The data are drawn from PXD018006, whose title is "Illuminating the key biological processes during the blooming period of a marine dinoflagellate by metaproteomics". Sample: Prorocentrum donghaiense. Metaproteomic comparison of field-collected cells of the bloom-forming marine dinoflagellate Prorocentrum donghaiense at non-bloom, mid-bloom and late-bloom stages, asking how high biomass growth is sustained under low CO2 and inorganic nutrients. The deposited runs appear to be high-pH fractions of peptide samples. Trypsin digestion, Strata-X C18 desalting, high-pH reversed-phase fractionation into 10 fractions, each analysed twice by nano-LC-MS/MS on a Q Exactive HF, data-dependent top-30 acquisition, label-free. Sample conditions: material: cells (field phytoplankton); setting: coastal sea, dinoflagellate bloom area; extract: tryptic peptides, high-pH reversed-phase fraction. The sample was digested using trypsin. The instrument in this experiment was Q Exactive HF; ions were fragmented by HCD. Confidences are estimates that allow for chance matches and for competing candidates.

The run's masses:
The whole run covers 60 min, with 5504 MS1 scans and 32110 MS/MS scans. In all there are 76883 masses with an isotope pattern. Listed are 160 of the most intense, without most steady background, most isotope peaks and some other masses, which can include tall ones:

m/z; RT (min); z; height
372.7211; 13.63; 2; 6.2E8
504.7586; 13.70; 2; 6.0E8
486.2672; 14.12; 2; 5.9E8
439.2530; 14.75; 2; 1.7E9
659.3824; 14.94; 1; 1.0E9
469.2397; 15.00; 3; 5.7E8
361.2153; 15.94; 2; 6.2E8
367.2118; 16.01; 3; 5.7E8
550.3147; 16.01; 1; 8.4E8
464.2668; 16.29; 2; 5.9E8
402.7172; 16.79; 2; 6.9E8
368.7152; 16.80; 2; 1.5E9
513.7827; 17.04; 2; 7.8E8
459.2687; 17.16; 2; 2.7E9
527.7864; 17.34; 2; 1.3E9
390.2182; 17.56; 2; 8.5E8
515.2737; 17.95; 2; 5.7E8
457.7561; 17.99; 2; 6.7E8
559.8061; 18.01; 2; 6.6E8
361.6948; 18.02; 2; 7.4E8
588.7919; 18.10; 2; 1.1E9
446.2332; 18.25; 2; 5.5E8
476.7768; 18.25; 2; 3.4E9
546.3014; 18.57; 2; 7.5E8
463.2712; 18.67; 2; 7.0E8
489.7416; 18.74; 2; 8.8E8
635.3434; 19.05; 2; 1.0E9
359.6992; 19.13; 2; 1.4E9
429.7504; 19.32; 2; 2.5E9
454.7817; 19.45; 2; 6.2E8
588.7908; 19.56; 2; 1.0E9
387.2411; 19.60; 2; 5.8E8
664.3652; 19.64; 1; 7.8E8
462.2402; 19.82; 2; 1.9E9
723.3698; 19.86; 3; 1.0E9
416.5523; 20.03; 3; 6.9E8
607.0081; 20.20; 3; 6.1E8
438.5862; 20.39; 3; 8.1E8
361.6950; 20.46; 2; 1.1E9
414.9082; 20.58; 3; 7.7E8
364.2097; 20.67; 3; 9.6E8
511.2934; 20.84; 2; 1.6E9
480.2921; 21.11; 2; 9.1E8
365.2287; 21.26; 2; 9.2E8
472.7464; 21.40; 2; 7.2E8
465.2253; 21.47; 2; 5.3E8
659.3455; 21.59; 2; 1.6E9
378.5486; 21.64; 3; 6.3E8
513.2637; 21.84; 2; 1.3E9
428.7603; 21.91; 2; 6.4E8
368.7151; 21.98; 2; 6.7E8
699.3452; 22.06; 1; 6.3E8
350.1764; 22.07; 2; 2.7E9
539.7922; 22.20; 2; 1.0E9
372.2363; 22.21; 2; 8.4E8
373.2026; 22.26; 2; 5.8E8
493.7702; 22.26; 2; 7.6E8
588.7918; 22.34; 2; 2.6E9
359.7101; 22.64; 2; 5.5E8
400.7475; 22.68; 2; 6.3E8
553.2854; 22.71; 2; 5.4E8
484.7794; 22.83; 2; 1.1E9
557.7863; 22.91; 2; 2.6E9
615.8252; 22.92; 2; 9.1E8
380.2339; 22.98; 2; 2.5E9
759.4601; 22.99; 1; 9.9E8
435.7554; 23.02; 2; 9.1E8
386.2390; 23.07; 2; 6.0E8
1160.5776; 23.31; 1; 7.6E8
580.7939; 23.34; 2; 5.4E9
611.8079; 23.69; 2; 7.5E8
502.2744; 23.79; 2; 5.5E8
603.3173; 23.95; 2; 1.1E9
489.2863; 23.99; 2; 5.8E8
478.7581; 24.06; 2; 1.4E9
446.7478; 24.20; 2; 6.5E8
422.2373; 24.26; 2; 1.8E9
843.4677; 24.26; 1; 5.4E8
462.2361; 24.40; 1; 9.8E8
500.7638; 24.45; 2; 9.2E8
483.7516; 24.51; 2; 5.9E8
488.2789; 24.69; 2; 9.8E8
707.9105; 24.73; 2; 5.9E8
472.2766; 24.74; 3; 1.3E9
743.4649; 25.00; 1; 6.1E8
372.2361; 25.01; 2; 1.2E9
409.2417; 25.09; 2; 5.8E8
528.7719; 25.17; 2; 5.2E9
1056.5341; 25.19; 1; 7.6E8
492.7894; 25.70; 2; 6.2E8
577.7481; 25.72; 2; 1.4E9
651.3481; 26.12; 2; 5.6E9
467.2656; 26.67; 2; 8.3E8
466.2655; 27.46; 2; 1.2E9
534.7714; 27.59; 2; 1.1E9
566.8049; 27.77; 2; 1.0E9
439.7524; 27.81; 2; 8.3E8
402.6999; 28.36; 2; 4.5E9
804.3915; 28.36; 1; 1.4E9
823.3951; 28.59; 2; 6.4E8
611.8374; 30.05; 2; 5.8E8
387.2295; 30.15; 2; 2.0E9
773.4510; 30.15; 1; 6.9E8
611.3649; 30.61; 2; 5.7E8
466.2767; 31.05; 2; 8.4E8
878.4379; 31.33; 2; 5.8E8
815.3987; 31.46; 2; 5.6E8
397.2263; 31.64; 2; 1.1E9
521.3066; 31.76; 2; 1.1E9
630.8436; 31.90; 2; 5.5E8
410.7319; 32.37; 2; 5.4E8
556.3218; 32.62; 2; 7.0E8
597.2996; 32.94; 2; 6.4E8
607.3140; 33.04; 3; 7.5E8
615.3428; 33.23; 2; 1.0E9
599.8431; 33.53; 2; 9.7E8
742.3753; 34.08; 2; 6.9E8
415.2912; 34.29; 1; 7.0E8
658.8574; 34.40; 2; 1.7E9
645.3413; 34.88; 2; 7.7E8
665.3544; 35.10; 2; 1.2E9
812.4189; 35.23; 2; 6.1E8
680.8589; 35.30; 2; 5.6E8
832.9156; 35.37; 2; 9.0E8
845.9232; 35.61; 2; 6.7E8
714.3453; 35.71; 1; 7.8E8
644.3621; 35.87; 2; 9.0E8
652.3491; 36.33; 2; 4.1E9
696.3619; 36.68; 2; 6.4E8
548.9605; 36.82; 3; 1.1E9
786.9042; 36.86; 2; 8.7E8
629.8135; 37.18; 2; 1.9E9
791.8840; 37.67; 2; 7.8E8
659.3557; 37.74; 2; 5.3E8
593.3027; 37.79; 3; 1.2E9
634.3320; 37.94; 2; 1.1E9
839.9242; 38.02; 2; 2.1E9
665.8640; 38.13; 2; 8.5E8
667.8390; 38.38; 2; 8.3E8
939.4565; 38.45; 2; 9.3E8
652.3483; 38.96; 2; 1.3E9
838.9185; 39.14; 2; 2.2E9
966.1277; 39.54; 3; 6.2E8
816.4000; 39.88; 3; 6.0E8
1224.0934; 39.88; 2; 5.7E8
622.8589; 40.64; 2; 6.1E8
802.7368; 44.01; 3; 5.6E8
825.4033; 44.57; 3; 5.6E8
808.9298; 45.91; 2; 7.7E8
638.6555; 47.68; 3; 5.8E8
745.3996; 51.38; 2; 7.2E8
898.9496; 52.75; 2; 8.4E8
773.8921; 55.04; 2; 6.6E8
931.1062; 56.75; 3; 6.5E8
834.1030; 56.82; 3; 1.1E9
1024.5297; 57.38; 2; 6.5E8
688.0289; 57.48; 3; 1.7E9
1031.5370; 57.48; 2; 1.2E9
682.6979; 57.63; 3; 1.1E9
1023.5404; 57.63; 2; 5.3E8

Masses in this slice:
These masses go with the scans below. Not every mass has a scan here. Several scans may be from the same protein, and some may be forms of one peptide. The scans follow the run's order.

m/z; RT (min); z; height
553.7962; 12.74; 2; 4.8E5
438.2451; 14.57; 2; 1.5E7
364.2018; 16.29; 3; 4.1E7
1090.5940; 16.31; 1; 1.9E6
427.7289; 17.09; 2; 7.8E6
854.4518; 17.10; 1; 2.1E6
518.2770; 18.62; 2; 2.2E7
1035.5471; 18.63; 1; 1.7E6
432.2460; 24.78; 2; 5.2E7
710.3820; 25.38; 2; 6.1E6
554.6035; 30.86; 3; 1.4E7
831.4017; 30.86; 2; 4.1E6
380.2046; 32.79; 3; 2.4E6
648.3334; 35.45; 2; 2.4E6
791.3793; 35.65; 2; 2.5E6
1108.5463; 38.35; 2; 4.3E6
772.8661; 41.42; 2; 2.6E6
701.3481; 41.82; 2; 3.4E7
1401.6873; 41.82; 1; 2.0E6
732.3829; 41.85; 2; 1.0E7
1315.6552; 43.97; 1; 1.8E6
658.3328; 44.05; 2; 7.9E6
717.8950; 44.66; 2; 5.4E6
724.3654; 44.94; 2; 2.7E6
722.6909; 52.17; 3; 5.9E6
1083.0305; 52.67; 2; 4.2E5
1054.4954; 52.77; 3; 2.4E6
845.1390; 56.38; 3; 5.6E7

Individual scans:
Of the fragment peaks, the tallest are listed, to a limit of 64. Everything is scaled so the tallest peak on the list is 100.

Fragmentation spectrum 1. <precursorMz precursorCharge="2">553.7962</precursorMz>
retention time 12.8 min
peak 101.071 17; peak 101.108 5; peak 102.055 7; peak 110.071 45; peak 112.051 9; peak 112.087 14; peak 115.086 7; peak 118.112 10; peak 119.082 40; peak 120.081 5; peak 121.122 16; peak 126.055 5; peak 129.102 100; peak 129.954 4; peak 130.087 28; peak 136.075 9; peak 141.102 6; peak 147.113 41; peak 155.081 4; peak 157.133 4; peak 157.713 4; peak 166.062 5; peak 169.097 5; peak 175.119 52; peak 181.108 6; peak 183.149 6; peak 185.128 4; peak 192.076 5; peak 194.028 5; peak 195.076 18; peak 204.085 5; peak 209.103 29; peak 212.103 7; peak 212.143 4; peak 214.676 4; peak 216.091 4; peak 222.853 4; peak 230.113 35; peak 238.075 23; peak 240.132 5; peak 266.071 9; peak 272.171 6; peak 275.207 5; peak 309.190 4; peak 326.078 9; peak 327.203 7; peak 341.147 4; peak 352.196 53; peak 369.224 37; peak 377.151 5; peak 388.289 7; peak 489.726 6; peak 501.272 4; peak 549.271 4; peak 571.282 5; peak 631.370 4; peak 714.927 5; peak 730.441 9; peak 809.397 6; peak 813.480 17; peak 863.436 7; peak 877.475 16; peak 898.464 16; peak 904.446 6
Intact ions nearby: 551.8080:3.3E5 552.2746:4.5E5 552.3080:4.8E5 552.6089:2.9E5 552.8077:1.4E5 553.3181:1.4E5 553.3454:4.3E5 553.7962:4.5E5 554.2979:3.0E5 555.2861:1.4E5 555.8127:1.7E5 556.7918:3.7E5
Candidate sequences:
  TQM(ox)VQDLKK	secure
Explained peaks: 129.102: y1-H2O+ | 147.113: y1+ | 230.113: b2+ | 130.087: y1-NH3+ | 813.480: y7-CH4SO+ | 101.071: imm. Q | 877.475: y7+ | 730.441: y6+ | 388.289: y3+ | 212.103: b2-H2O+ | 275.207: y2+ | 101.108: imm. K | 377.151: b3+ | 631.370: y5+

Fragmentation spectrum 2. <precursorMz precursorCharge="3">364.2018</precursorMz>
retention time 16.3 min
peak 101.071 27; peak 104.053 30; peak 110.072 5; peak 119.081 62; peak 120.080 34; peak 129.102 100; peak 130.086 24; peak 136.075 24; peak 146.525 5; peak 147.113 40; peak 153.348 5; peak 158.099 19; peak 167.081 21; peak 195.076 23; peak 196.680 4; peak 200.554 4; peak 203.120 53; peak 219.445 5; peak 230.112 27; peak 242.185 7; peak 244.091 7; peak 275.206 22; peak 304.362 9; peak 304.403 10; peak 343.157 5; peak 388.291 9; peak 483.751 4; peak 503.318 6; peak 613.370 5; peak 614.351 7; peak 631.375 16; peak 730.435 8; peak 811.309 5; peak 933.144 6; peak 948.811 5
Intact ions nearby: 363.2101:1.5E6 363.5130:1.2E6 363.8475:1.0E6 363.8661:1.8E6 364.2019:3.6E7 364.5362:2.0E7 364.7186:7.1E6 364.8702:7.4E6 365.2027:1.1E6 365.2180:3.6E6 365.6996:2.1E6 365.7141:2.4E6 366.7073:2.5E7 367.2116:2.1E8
Compared with scan 1, this peptide measures about 15.99 Da lighter. Shared peaks include scan 1's b2+, y1+, y2+, y3+, y5+ and y6+.
Candidate sequences:
  TQMVQDLKK	secure
Explained peaks: 129.102: y1-H2O+ | 147.113: y1+ | 104.053: imm. M | 101.071: imm. Q | 230.112: b2+ | 130.086: y1-NH3+ | 275.206: y2+ | 631.375: y5+ | 388.291: y3+ | 730.435: y6+ | 614.351: y5-NH3+ | 503.318: y4+ | 613.370: y5-H2O+ | 343.157: VQD internal

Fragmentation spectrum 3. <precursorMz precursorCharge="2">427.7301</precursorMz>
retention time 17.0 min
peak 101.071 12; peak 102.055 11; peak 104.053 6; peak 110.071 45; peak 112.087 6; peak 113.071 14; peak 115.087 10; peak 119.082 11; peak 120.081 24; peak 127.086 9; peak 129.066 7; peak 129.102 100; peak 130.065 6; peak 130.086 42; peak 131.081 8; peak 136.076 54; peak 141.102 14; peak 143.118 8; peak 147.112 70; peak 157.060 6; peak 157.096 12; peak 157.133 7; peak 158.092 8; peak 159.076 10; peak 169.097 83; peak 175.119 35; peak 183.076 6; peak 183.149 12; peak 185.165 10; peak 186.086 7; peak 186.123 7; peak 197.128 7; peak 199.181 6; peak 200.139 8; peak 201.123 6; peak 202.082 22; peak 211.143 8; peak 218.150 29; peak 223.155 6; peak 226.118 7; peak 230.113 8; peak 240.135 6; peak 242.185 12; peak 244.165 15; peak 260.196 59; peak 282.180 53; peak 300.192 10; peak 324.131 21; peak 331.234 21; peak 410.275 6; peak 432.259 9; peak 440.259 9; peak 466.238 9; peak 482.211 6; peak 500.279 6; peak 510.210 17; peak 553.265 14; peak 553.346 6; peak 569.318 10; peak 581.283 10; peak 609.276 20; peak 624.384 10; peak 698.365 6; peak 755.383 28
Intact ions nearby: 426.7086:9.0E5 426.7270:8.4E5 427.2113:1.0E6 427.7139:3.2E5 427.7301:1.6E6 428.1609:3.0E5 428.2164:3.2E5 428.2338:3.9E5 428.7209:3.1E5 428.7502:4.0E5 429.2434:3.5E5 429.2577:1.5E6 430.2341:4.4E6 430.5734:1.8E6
Candidate sequences:
  VGEHWVK	secure
Explained peaks: 129.102: a2+ | 147.112: y1+ | 110.071: imm. H | 130.086: y1-NH3+ | 755.383: y6+ | 324.131: GEH internal | 609.276: b5+ | 510.210: GEHW internal | 157.096: b2+ | 102.055: imm. E | 569.318: y4+ | 581.283: a5+ | 432.259: y3+ | 698.365: y5+

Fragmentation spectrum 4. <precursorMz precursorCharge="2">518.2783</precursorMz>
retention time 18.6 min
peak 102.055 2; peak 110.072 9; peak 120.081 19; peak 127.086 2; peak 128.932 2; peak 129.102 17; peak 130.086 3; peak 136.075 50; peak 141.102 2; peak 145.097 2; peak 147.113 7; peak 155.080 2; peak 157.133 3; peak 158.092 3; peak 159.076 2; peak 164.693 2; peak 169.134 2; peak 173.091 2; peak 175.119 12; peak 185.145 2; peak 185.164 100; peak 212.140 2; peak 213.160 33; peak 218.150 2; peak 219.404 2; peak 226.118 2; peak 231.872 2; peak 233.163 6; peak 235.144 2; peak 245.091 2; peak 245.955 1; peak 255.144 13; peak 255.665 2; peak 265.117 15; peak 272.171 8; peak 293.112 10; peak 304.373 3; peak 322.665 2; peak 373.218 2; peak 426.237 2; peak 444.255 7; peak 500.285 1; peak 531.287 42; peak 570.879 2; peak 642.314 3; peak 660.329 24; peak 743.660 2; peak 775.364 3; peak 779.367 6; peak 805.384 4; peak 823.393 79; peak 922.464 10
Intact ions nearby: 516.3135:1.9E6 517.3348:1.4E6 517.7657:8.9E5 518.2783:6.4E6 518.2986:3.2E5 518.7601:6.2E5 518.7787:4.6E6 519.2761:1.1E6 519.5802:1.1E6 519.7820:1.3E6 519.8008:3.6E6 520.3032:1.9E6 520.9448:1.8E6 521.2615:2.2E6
Candidate sequences:
  IVYESATPR	secure
Explained peaks: 185.164: a2+ | 823.393: y7+ | 136.075: imm. Y | 531.287: y5+ | 213.160: b2+ | 660.329: y6+ | 265.117: YE-CO internal | 255.144: y2-NH3+ | 175.119: y1+ | 922.464: y8+ | 293.112: YE internal | 272.171: y2+ | 444.255: y4+ | 805.384: y7-H2O+ | 158.092: y1-NH3+ | 642.314: y6-H2O+ | 102.055: imm. E | 145.097: AT-CO internal | 373.218: y3+ | 159.076: SA internal | 155.080: AT-H2O internal | 173.091: AT internal

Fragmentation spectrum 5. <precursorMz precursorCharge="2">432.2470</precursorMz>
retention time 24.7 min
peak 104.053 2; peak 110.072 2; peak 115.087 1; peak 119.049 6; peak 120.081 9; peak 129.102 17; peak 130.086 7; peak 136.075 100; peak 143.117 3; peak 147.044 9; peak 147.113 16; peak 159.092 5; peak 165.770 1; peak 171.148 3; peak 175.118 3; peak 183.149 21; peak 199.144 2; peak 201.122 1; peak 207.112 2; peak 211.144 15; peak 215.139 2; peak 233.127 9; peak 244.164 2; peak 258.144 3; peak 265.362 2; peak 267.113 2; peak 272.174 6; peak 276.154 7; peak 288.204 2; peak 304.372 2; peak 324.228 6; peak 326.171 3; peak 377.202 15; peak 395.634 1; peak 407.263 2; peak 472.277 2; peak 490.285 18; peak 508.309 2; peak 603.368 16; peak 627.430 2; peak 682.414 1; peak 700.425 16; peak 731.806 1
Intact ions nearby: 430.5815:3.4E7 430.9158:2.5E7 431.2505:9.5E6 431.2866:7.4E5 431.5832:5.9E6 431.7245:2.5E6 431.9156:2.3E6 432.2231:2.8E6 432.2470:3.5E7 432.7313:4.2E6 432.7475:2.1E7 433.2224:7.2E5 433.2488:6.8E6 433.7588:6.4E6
Candidate sequences:
  YPLLTEK	secure
Explained peaks: 136.075: imm. Y | 183.149: PL-CO internal | 490.285: y4+ | 129.102: y1-H2O+ | 603.368: y5+ | 147.113: y1+ | 700.425: y6+ | 377.202: y3+ | 211.144: PL internal | 233.127: a2+ | 130.086: y1-NH3+ | 276.154: y2+ | 324.228: PLL internal | 258.144: y2-H2O+ | 472.277: y4-H2O+ | 215.139: LT internal | 682.414: y6-H2O+

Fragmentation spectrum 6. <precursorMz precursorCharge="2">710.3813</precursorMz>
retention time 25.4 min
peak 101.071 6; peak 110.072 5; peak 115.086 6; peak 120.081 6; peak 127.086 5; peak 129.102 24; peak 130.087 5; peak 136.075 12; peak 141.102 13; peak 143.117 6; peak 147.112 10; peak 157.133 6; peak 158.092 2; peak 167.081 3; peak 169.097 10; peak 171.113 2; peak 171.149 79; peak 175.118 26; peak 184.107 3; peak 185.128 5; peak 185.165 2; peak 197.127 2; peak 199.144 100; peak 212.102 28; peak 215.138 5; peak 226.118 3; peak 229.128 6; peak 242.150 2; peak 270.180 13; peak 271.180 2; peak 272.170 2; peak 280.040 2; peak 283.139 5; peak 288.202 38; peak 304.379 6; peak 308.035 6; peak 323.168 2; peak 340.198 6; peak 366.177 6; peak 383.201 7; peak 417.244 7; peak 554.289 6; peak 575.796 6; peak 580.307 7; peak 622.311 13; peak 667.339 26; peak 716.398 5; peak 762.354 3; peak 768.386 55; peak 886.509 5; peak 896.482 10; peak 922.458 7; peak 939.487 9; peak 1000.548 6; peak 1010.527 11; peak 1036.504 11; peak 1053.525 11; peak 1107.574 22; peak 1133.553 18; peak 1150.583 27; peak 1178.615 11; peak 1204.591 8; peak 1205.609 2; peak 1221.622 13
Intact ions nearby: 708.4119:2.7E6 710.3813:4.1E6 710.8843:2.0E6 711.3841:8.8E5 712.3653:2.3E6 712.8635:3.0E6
Candidate sequences:
  VVAPNK(carb)TSYELR	probable
Explained peaks: 199.144: b2+ | 171.149: a2+ | 768.386: y6+ | 288.202: y2+ | 212.102: PN internal | 1150.583: y9+ | 175.118: y1+ | 667.339: y5+ | 1133.553: y9-NH3+ | 141.102: AP-CO internal | 270.180: b3+ | 1221.622: y10+ | 136.075: imm. Y | 1036.504: y8-NH3+ | 1053.525: y8+ | 169.097: AP internal | 939.487: y7+ | 1204.591: y10-NH3+ | 580.307: y4+ | 922.458: y7-NH3+ | 383.201: PNK(carb) internal | 417.244: y3+ | 143.117: VA-CO internal | 575.796: y9++ | 283.139: APN internal | 184.107: PN-CO internal | 158.092: y1-NH3+ | 171.113: VA internal

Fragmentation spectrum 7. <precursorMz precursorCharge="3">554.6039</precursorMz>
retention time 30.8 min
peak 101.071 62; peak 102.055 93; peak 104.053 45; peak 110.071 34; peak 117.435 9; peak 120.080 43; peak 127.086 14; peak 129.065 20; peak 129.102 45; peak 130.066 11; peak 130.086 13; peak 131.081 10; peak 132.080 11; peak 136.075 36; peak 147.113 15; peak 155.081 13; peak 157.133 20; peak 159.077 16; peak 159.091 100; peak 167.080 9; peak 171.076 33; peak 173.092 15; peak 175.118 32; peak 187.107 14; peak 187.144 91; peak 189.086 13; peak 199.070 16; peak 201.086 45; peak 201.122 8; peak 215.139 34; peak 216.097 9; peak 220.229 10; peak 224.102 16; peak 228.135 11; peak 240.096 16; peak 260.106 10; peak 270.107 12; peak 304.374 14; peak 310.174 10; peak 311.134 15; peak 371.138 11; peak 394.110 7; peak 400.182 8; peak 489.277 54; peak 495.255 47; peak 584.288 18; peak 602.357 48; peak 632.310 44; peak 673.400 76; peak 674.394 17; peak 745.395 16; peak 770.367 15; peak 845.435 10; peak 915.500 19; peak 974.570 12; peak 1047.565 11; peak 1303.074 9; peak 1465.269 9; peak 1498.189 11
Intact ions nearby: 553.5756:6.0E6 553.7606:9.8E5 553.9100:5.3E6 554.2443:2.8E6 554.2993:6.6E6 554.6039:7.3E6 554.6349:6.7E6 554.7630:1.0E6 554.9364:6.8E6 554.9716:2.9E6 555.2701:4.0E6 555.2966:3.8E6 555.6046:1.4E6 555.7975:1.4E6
Candidate sequences:
  EAAEQAM(ox)GLIHGQYK	probable
Explained peaks: 102.055: a1+ | 101.071: imm. Q | 495.255: y4+ | 129.102: y1-H2O+ | 201.086: b2+ | 104.053: imm. M | 632.310: y5+ | 136.075: imm. Y | 110.071: imm. H | 915.500: y8+ | 745.395: y6+ | 147.113: y1+ | 173.092: a2+ | 130.086: y1-NH3+ | 310.174: y2+ | 400.182: AAEQ internal

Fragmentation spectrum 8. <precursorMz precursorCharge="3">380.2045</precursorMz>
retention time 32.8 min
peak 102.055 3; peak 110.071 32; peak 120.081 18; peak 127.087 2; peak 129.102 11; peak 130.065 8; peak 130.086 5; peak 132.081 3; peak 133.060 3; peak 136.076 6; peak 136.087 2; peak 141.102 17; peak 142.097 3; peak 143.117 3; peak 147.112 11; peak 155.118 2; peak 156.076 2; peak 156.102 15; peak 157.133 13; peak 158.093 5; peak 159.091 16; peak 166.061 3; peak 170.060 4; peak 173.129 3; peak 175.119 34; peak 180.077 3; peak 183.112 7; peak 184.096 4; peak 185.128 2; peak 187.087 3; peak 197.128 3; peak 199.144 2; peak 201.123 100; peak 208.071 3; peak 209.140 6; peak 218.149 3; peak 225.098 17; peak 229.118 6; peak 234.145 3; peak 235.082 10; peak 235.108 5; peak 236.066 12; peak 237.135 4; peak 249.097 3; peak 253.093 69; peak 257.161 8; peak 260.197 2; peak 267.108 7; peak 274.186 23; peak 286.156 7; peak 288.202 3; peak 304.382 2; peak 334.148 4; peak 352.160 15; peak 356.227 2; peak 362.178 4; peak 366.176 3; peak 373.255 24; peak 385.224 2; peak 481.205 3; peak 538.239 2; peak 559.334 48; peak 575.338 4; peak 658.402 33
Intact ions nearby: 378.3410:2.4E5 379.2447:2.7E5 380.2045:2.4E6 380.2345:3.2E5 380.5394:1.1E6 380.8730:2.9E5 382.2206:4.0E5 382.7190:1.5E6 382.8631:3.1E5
Candidate sequences:
  DIDHVWVVR	secure
Explained peaks: 201.123: a2+ | 253.093: DH internal | 559.334: y4+ | 175.119: y1+ | 658.402: y5+ | 110.071: imm. H | 373.255: y3+ | 274.186: y2+ | 225.098: DH-CO internal | 159.091: imm. W | 352.160: DHV internal | 257.161: y2-NH3+ | 286.156: VW internal | 209.140: HV-CO internal | 229.118: b2+ | 158.093: y1-NH3+ | 237.135: HV internal | 481.205: b4+ | 366.176: IDH internal | 385.224: VWV internal | 356.227: y3-NH3+ | 199.144: VV internal | 538.239: DHVW internal

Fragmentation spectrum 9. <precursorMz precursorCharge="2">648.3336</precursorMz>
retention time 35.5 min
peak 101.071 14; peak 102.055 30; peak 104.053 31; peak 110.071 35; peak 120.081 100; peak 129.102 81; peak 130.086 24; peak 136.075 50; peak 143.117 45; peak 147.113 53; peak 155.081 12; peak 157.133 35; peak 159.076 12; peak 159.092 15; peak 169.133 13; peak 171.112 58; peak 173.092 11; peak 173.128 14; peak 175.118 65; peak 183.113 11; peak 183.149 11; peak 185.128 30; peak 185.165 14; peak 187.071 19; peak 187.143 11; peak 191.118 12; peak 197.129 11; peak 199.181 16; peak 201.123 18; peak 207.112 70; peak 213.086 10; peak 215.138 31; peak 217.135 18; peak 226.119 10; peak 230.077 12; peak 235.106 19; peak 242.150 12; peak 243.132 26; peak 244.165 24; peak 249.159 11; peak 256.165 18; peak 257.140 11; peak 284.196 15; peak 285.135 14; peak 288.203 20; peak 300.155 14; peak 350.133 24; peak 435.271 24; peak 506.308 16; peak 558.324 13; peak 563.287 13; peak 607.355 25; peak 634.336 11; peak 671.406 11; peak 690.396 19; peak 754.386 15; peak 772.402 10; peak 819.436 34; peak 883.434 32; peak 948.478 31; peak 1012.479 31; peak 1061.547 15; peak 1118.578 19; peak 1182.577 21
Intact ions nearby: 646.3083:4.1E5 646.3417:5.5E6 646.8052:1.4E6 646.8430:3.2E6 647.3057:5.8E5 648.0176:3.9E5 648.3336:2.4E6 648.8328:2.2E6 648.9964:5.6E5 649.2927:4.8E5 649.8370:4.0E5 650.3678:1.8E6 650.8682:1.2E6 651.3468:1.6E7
Candidate sequences:
  IGLEEM(ox)TAFIR	secure
Explained peaks: 120.081: imm. F | 175.118: y1+ | 171.112: b2+ | 143.117: a2+ | 819.436: y7-CH4SO+ | 883.434: y7+ | 948.478: y8-CH4SO+ | 104.053: imm. M | 1012.479: y8+ | 102.055: imm. E | 607.355: y5+ | 435.271: y3+ | 1182.577: y10+ | 288.203: y2+ | 690.396: y6-CH4SO+ | 1118.578: y10-CH4SO+ | 506.308: y4+ | 754.386: y6+ | 284.196: b3+ | 300.155: GLE internal | 563.287: y9++

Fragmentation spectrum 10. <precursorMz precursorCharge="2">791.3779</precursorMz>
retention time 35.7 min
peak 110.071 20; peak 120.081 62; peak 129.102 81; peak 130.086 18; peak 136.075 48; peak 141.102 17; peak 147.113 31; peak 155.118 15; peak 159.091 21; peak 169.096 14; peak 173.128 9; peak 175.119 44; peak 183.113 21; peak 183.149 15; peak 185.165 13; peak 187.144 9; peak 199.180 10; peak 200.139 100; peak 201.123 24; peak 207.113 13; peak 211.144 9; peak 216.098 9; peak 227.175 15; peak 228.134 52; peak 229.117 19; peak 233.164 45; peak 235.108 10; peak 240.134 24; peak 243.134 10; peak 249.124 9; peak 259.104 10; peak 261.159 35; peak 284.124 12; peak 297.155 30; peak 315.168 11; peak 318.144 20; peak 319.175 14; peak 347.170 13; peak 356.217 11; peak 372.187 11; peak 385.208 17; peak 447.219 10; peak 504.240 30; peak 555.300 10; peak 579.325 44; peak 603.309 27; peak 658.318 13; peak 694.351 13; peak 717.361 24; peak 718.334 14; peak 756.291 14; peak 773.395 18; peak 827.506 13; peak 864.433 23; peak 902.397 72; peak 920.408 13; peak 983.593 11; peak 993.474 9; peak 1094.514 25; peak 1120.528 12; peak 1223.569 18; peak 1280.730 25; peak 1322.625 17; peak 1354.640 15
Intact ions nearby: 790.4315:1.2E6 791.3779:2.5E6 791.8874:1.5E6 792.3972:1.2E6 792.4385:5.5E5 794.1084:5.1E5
Candidate sequences:
  NISFTVW(ox)DVGGQDK	probable
Explained peaks: 200.139: a2+ | 129.102: y1-H2O+ | 902.397: y8-H2O+ | 120.081: imm. F | 228.134: b2+ | 147.113: y1+ | 297.155: b3-H2O+ | 504.240: y5+ | 603.309: y6+ | 864.433: b7+ | 159.091: imm. W | 130.086: y1-NH3+ | 1354.640: y12+ | 718.334: y7+ | 920.408: y8+ | 1120.528: y10+ | 315.168: b3+ | 372.187: y3-H2O+ | 447.219: y4+

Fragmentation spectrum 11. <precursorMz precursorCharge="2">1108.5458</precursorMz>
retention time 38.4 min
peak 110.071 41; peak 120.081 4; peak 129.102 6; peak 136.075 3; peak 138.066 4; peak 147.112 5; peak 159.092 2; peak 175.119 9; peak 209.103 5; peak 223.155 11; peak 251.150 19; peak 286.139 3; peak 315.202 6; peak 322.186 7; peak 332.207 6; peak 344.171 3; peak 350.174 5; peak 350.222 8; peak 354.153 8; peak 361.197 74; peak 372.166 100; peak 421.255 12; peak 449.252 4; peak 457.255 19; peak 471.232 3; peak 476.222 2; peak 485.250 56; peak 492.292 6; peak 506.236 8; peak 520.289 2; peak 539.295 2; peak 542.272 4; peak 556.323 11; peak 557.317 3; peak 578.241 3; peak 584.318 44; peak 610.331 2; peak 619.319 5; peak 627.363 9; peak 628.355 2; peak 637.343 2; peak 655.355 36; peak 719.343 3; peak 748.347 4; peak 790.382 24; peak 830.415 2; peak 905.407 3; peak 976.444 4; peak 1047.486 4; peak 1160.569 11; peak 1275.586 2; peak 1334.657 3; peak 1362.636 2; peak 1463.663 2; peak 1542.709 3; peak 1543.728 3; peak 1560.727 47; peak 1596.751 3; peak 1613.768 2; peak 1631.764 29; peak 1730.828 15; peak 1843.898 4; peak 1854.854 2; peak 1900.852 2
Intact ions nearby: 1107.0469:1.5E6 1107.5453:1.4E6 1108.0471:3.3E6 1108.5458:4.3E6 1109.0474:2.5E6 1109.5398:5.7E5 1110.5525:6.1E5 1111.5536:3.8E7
Candidate sequences:
  YAHLVAPTSDLAADAGSVDWR via the M+1 peak	secure
Explained peaks: 372.166: b3+ | 361.197: y2+ | 485.250: b4+ | 1560.727: y15+ | 584.318: b5+ | 110.071: imm. H | 655.355: b6+ | 1631.764: y16+ | 790.382: y7+ | 457.255: a4+ | 251.150: HL internal | 1730.828: y17+ | 421.255: AHLV internal | 1160.569: y11+ | 556.323: a5+ | 223.155: HL-CO internal | 627.363: a6+ | 175.119: y1+ | 354.153: b3-H2O+ | 322.186: AHL internal | 209.103: AH internal | 976.444: y9+ | 1843.898: y18+ | 1047.486: y10+ | 905.407: y8+ | 286.139: PTS internal | 719.343: y6+ | 344.171: a3+ | 136.075: imm. Y | 1542.709: y15-H2O+ | 1463.663: y14+ | 476.222: y3+ | 159.092: imm. W | 1362.636: y13+ | 1613.768: y16-H2O+ | 637.343: b6-H2O+ | 1275.586: y12+

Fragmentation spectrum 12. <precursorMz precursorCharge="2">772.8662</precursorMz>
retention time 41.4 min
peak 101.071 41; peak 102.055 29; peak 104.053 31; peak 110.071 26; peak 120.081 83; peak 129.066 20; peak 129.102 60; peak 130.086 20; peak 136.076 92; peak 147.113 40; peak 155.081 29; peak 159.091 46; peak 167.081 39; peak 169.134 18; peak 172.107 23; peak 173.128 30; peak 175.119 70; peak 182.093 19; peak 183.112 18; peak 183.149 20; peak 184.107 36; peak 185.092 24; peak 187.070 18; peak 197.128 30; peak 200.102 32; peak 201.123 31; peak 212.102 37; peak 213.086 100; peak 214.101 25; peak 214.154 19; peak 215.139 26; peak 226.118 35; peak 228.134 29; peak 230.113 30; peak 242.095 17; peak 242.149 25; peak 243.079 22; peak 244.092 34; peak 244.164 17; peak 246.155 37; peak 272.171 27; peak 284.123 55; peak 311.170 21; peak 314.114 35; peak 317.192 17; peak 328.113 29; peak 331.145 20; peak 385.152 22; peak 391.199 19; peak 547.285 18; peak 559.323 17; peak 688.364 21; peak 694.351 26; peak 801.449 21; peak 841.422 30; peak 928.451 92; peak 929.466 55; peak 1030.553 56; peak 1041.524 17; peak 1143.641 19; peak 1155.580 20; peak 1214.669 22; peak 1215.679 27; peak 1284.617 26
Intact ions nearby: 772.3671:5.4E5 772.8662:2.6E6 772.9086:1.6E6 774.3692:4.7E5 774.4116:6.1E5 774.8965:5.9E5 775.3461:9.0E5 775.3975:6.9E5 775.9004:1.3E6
Candidate sequences: unknown

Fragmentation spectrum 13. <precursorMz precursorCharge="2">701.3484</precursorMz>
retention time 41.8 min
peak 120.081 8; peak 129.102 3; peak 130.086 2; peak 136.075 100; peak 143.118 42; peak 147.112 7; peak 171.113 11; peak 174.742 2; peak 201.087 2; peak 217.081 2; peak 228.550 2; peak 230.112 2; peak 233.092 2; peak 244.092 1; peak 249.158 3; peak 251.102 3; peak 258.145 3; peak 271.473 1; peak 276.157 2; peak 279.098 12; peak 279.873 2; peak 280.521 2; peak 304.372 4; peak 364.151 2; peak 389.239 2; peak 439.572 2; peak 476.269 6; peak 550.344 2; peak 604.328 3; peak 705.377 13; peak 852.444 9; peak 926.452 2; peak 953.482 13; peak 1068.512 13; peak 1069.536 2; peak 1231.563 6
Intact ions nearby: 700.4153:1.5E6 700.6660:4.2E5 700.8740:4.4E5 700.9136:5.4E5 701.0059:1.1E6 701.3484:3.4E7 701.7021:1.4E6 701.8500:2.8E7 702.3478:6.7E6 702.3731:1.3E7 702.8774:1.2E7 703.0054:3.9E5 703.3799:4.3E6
Candidate sequences:
  GLYDTFTQSLEK	secure
Explained peaks: 136.075: imm. Y | 143.118: a2+ | 953.482: y8+ | 1068.512: y9+ | 705.377: y6+ | 279.098: YD internal | 171.113: b2+ | 852.444: y7+ | 120.081: imm. F | 147.112: y1+ | 476.269: y4+ | 1231.563: y10+ | 129.102: y1-H2O+ | 251.102: YD-CO internal | 258.145: y2-H2O+ | 604.328: y5+ | 217.081: DT internal | 276.157: y2+ | 130.086: y1-NH3+ | 389.239: y3+ | 230.112: TQ internal | 364.151: DTF internal

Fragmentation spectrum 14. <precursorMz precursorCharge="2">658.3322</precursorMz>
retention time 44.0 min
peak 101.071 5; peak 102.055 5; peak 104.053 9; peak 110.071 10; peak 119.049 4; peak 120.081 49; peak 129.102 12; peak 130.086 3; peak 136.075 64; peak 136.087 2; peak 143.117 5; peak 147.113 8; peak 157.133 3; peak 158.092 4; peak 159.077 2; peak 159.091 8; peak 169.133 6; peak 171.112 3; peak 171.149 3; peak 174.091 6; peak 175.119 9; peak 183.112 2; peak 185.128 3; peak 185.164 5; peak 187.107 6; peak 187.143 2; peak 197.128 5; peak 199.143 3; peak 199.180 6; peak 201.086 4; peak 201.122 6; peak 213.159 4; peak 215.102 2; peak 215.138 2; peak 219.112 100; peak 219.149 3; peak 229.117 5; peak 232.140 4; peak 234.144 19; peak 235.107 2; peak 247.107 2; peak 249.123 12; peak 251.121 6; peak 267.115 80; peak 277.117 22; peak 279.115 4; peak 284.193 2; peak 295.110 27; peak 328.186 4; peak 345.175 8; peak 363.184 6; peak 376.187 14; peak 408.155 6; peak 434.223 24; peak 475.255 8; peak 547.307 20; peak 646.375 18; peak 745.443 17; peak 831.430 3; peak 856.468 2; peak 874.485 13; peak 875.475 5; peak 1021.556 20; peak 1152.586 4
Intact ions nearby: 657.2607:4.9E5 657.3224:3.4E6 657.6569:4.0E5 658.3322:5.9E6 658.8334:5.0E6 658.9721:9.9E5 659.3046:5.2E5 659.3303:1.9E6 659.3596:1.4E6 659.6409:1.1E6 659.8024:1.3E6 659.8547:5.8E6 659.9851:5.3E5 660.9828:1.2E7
Candidate sequences:
  YMFEVVIAESK	secure
Explained peaks: 267.115: a2+ | 136.075: imm. Y | 120.081: imm. F | 295.110: b2+ | 434.223: y4+ | 277.117: FE internal | 547.307: y5+ | 1021.556: y9+ | 234.144: y2+ | 646.375: y6+ | 745.443: y7+ | 376.187: FEV internal | 874.485: y8+ | 249.123: FE-CO internal | 129.102: y1-H2O+ | 104.053: imm. M | 147.113: y1+ | 475.255: FEVV internal | 345.175: y3-H2O+ | 251.121: MF-CO internal | 363.184: y3+ | 408.155: MFE internal | 201.122: EV-CO internal | 102.055: imm. E | 229.117: EV internal | 185.164: VI-CO internal | 328.186: EVV internal | 1152.586: y10+ | 279.115: MF internal | 213.159: VI internal | 201.086: AE internal | 157.133: IA-CO internal | 185.128: IA internal | 130.086: y1-NH3+ | 199.143: VV internal | 171.149: VV-CO internal | 856.468: y8-H2O+ | 284.193: VIA internal

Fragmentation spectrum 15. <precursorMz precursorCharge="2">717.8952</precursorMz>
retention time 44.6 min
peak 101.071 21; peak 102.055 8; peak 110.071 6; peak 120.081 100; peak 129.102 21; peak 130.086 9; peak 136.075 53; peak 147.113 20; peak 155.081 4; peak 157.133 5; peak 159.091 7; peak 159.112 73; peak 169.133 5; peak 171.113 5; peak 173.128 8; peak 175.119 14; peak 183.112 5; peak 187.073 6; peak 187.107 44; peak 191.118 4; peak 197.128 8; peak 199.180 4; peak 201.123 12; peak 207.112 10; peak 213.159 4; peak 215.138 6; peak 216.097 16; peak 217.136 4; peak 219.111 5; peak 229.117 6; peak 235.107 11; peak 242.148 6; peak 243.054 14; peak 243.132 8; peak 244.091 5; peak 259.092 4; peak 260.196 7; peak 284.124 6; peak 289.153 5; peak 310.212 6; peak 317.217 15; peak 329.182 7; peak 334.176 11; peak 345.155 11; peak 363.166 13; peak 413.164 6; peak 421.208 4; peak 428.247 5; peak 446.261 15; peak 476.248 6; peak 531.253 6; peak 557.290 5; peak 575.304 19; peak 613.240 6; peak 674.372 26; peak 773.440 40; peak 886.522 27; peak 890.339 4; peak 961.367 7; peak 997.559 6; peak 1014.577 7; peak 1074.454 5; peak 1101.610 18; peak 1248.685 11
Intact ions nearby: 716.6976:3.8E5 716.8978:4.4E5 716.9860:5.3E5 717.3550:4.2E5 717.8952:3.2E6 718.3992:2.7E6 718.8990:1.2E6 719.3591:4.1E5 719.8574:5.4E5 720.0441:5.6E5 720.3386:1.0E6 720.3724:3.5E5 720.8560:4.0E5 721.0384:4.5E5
Candidate sequences: not identified

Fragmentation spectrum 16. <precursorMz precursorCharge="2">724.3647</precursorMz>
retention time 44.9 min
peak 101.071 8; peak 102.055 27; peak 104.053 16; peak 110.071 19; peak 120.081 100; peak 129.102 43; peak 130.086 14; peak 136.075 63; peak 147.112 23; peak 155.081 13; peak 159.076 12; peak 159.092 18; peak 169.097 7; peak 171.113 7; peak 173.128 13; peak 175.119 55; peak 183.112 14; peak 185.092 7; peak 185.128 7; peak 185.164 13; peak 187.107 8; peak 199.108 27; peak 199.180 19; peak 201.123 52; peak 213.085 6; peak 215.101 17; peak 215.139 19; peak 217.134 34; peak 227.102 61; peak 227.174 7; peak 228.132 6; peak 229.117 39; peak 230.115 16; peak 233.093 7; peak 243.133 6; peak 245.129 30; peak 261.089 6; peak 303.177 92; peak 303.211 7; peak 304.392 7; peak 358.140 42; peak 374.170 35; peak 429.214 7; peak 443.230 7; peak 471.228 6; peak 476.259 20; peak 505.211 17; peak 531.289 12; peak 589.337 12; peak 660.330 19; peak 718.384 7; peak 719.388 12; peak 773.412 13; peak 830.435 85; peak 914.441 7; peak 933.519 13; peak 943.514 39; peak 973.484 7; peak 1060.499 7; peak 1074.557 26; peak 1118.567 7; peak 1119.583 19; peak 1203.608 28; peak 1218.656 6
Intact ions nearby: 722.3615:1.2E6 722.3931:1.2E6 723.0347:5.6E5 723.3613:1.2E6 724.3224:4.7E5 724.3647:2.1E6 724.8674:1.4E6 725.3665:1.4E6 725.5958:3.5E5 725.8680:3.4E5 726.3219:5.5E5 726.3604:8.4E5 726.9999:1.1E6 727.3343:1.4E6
Candidate sequences:
  FPEMIGIELDQR	secure
Explained peaks: 120.081: imm. F | 303.177: y2+ | 830.435: y7+ | 227.102: PE internal | 175.119: y1+ | 201.123: LD-CO internal | 358.140: PEM internal | 943.514: y8+ | 229.117: LD internal | 374.170: b3+ | 217.134: a2+ | 245.129: b2+ | 1203.608: y10+ | 199.108: PE-CO internal | 102.055: imm. E | 1074.557: y9+ | 660.330: y5+ | 215.139: IE-CO internal | 505.211: b4+ | 104.053: imm. M | 773.412: y6+ | 531.289: y4+ | 101.071: imm. Q | 171.113: IG internal | 233.093: EM-CO internal | 261.089: EM internal | 471.228: PEMI internal | 243.133: IE internal

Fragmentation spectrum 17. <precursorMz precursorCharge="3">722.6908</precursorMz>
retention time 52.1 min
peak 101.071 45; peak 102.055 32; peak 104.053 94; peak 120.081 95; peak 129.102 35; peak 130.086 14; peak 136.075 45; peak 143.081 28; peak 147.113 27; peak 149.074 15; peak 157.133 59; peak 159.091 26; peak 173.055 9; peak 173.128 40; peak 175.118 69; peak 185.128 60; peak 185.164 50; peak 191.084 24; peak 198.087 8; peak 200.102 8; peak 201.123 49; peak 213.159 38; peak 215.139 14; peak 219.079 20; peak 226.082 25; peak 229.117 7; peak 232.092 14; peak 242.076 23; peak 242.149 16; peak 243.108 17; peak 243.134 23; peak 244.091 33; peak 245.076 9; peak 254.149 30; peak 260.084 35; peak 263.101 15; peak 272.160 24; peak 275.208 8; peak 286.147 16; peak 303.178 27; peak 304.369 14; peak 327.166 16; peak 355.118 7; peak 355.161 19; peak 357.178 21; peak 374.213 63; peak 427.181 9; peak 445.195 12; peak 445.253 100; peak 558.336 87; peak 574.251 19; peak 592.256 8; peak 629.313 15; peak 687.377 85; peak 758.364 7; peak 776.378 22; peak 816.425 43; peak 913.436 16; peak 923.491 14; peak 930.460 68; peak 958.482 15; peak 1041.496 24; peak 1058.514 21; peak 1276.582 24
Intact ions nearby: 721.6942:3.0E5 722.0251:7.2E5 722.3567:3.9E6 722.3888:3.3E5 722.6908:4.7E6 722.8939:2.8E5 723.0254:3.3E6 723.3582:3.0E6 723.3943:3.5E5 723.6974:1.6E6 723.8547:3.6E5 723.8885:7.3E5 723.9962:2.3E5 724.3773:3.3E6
Candidate sequences:
  LASLEDFISMQNEELAAQR via the M+1 peak	secure
Explained peaks: 445.253: y4+ | 120.081: imm. F | 104.053: imm. M | 558.336: y5+ | 687.377: y6+ | 175.118: y1+ | 930.460: y8+ | 374.213: y3+ | 185.128: b2+ | 157.133: a2+ | 201.123: SL internal | 101.071: imm. Q | 816.425: y7+ | 173.128: SL-CO internal | 244.091: NE internal | 102.055: imm. E | 254.149: b3-H2O+ | 143.081: AA internal | 303.178: y2+ | 226.082: NE-H2O internal | 1041.496: y9-NH3+ | 272.160: b3+ | 191.084: SM-CO internal | 1276.582: y11+ | 243.134: LE internal | 776.378: b7+ | 1058.514: y9+ | 219.079: SM internal | 243.108: QN internal | 913.436: y8-NH3+ | 286.147: y2-NH3+ | 263.101: DF internal | 629.313: b6+ | 958.482: b9-H2O+ | 215.139: LE-CO internal | 445.195: SLED internal | 245.076: ED internal | 200.102: AQ internal | 758.364: b7-H2O+

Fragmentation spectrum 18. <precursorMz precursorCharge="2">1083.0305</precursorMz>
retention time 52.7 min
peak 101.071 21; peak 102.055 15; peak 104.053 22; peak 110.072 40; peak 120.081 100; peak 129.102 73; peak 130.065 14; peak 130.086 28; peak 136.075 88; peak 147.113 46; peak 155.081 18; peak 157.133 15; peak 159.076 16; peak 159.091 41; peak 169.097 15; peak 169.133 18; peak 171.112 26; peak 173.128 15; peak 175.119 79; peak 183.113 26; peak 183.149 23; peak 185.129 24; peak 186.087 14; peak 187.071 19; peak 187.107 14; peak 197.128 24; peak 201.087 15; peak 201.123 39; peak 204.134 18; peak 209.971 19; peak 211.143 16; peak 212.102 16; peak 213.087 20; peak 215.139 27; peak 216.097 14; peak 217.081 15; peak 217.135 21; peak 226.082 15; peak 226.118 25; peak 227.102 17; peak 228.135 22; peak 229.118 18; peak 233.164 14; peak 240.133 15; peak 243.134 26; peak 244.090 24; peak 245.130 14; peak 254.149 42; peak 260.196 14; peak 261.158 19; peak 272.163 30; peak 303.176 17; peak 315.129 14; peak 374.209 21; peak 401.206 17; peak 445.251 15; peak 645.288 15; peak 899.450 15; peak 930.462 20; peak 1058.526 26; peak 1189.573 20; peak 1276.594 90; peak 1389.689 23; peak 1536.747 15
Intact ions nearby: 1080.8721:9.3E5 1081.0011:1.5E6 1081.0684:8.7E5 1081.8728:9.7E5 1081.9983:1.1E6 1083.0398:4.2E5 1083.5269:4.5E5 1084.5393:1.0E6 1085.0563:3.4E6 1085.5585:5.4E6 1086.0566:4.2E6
Candidate sequences:
  LASLEDFISMQNEELAAQR	secure
Explained peaks: 120.081: imm. F | 1276.594: y11+ | 175.119: y1+ | 254.149: b3-H2O+ | 272.163: b3+ | 1058.526: y9+ | 185.129: b2+ | 1389.689: y12+ | 104.053: imm. M | 374.209: y3+ | 101.071: imm. Q | 930.462: y8+ | 1189.573: y10+ | 303.176: y2+ | 445.251: y4+ | 157.133: a2+ | 1536.747: y13+ | 102.055: imm. E

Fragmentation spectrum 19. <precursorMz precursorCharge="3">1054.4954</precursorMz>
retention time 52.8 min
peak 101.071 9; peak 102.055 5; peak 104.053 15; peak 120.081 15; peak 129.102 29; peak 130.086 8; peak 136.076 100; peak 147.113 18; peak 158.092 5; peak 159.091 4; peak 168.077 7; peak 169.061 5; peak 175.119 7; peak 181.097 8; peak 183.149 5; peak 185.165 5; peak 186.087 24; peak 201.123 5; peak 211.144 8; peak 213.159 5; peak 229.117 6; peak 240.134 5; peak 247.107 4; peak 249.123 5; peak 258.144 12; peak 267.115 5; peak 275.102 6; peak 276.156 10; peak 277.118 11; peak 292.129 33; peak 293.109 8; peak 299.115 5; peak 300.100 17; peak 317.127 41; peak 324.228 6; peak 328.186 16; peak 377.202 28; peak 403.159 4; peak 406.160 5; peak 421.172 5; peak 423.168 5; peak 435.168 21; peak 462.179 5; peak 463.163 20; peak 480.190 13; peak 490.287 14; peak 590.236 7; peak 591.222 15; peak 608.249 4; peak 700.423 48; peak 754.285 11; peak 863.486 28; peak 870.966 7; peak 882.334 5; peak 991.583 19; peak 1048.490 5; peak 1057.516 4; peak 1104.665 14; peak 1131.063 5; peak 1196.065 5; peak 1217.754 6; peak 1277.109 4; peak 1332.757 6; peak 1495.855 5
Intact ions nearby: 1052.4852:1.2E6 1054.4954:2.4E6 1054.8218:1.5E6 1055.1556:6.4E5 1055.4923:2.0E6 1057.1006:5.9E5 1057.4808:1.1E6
Compared with scan 5, this peptide measures about 2297.98 Da heavier. Recurring here: scan 5's y1+, y2+, y3+, y4+ and y6+.
Candidate sequences:
  M(ox)GLYQYEFEEDGGMYDIIKYPLLTEK	secure
Explained peaks: 136.076: imm. Y | 700.423: y6+ | 292.129: YQ internal | 129.102: y1-H2O+ | 863.486: y7+ | 377.202: y3+ | 991.583: y8+ | 147.113: y1+ | 120.081: imm. F | 104.053: imm. M | 490.287: y4+ | 1104.665: y9+ | 258.144: y2-H2O+ | 277.118: EF internal | 276.156: y2+ | 101.071: imm. Q | 130.086: y1-NH3+ | 211.144: PL internal | 870.966: y15++ | 1217.754: y10+ | 324.228: PLL internal | 229.117: DI internal | 249.123: EF-CO internal | 421.172: QYE internal | 1131.063: y19++ | 102.055: imm. E | 183.149: PL-CO internal | 1048.490: prec-H2O+++ | 201.123: DI-CO internal | 406.160: EFE internal | 1277.109: y21++ | 1057.516: y18++ | 403.159: QYE-H2O internal

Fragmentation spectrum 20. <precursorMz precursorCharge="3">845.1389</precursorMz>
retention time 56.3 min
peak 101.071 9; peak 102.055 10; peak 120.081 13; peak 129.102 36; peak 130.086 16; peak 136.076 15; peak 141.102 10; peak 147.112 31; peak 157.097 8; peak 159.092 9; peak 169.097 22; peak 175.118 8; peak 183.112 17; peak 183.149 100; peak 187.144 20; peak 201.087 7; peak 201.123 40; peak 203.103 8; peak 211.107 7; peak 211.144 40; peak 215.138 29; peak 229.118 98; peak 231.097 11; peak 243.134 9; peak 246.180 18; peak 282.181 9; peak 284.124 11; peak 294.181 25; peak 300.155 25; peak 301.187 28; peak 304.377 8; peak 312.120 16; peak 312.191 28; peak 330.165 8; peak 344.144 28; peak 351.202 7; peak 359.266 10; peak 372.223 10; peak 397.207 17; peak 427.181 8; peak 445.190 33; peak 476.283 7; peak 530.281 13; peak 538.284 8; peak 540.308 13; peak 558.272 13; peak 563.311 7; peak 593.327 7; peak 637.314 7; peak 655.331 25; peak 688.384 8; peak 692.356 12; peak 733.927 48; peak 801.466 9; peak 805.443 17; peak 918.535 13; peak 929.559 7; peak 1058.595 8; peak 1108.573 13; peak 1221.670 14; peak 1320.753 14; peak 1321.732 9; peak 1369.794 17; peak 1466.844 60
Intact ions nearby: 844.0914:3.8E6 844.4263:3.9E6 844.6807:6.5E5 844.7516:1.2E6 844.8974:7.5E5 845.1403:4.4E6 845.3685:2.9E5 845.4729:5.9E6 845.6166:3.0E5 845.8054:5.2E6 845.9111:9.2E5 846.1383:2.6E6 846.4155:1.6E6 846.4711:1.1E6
Candidate sequences:
  LDAPITLDDIPPTLEKLEAELVK	secure
Explained peaks: 229.118: b2+ | 1466.844: y13+ | 733.927: y13++ | 201.123: a2+ | 129.102: y1-H2O+ | 445.190: TLDD internal | 147.112: y1+ | 312.191: PIT internal | 344.144: LDD internal | 655.331: PITLDD internal | 300.155: b3+ | 294.181: PIT-H2O internal | 246.180: y2+ | 397.207: b4+ | 1369.794: y12+ | 130.086: y1-NH3+ | 284.124: DAP internal | 102.055: imm. E | 359.266: y3+ | 801.466: y7+ | 282.181: API internal | 688.384: y6+ | 330.165: TLD internal | 538.284: PPTLE internal | 1058.595: y9+ | 929.559: y8+ | 593.327: b6-H2O+ | 211.107: b2-H2O+

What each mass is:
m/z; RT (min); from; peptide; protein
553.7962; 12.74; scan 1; TQM(ox)VQDLKK; Nuclear segregation protein (A0ABN9TEJ8)
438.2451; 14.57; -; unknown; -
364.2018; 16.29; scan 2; TQMVQDLKK; Nuclear segregation protein (A0ABN9TEJ8)
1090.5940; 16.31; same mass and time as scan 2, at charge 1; TQMVQDLKK; Nuclear segregation protein (A0ABN9TEJ8)
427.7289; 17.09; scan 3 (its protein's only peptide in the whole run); VGEHWVK; Thioredoxin domain-containing protein (A0ABN9VZ49) (rests on one peptide)
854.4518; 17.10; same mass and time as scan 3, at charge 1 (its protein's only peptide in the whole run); VGEHWVK; Thioredoxin domain-containing protein (A0ABN9VZ49) (rests on one peptide)
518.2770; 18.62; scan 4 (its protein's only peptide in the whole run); IVYESATPR; Uncharacterized protein (A0ABN9VT78) (rests on one peptide)
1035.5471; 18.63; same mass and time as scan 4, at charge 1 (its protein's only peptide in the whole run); IVYESATPR; Uncharacterized protein (A0ABN9VT78) (rests on one peptide)
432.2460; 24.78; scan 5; YPLLTEK; Phospholipase/carboxylesterase/thioesterase domain-containing protein (A0ABN9Q3E3)
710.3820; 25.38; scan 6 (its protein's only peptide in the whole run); VVAPNK(carb)TSYELR; Large ribosomal subunit protein eL22 (A0ABN9WJR8) (rests on one peptide)
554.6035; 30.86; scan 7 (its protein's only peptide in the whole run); EAAEQAM(ox)GLIHGQYK; RRM domain-containing protein (A0ABN9U9F9) (rests on one peptide)
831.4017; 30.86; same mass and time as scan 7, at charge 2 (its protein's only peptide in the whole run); EAAEQAM(ox)GLIHGQYK; RRM domain-containing protein (A0ABN9U9F9) (rests on one peptide)
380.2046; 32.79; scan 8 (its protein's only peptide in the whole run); DIDHVWVVR; GST N-terminal domain-containing protein (A0ABN9VXN7) (rests on one peptide)
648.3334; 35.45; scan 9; IGLEEM(ox)TAFIR; Glycerol-3-phosphate dehydrogenase [NAD(+)] (A0ABN9WT98)
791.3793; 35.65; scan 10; NISFTVW(ox)DVGGQDK; ADP-ribosylation factor 6 (A0ABN9RL37)
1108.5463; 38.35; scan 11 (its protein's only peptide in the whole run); YAHLVAPTSDLAADAGSVDWR via the M+1 peak; Cupin type-2 domain-containing protein (A0ABN9V377) (rests on one peptide)
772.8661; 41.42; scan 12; unknown; -
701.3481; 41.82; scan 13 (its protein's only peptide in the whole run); GLYDTFTQSLEK; Uncharacterized protein (A0ABN9TCI8) (rests on one peptide)
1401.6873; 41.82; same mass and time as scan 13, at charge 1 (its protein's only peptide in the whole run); GLYDTFTQSLEK; Uncharacterized protein (A0ABN9TCI8) (rests on one peptide)
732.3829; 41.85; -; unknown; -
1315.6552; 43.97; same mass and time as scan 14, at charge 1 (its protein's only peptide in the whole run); YMFEVVIAESK; B30.2/SPRY domain-containing protein (A0ABN9SZ08) (rests on one peptide)
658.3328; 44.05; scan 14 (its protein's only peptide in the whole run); YMFEVVIAESK; B30.2/SPRY domain-containing protein (A0ABN9SZ08) (rests on one peptide)
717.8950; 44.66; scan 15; unknown; -
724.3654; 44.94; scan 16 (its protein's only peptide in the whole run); FPEMIGIELDQR; rRNA adenine N(6)-methyltransferase (A0ABN9TP21) (rests on one peptide)
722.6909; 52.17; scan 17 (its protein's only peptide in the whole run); LASLEDFISMQNEELAAQR via the M+1 peak; Cilia- and flagella-associated protein 157 (A0ABN9XXB8) (rests on one peptide)
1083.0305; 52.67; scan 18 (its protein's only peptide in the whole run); LASLEDFISMQNEELAAQR; Cilia- and flagella-associated protein 157 (A0ABN9XXB8) (rests on one peptide)
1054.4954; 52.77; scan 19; M(ox)GLYQYEFEEDGGMYDIIKYPLLTEK; Phospholipase/carboxylesterase/thioesterase domain-containing protein (A0ABN9Q3E3)
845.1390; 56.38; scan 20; LDAPITLDDIPPTLEKLEAELVK; a variant or close relative of Nuclear segregation protein (A0ABN9TEJ8)

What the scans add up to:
- Scans 1, 2 and 20: 2 peptides of Nuclear segregation protein (PCOR1329_LOCUS38353, A0ABN9TEJ8, Prorocentrum cordatum) or of its close relatives.
- Scans 5 and 19: 2 peptides of Phospholipase/carboxylesterase/thioesterase domain-containing protein (PCOR1329_LOCUS7530, A0ABN9Q3E3, Prorocentrum cordatum). These scans cover residues 325-350 of its 524 residues.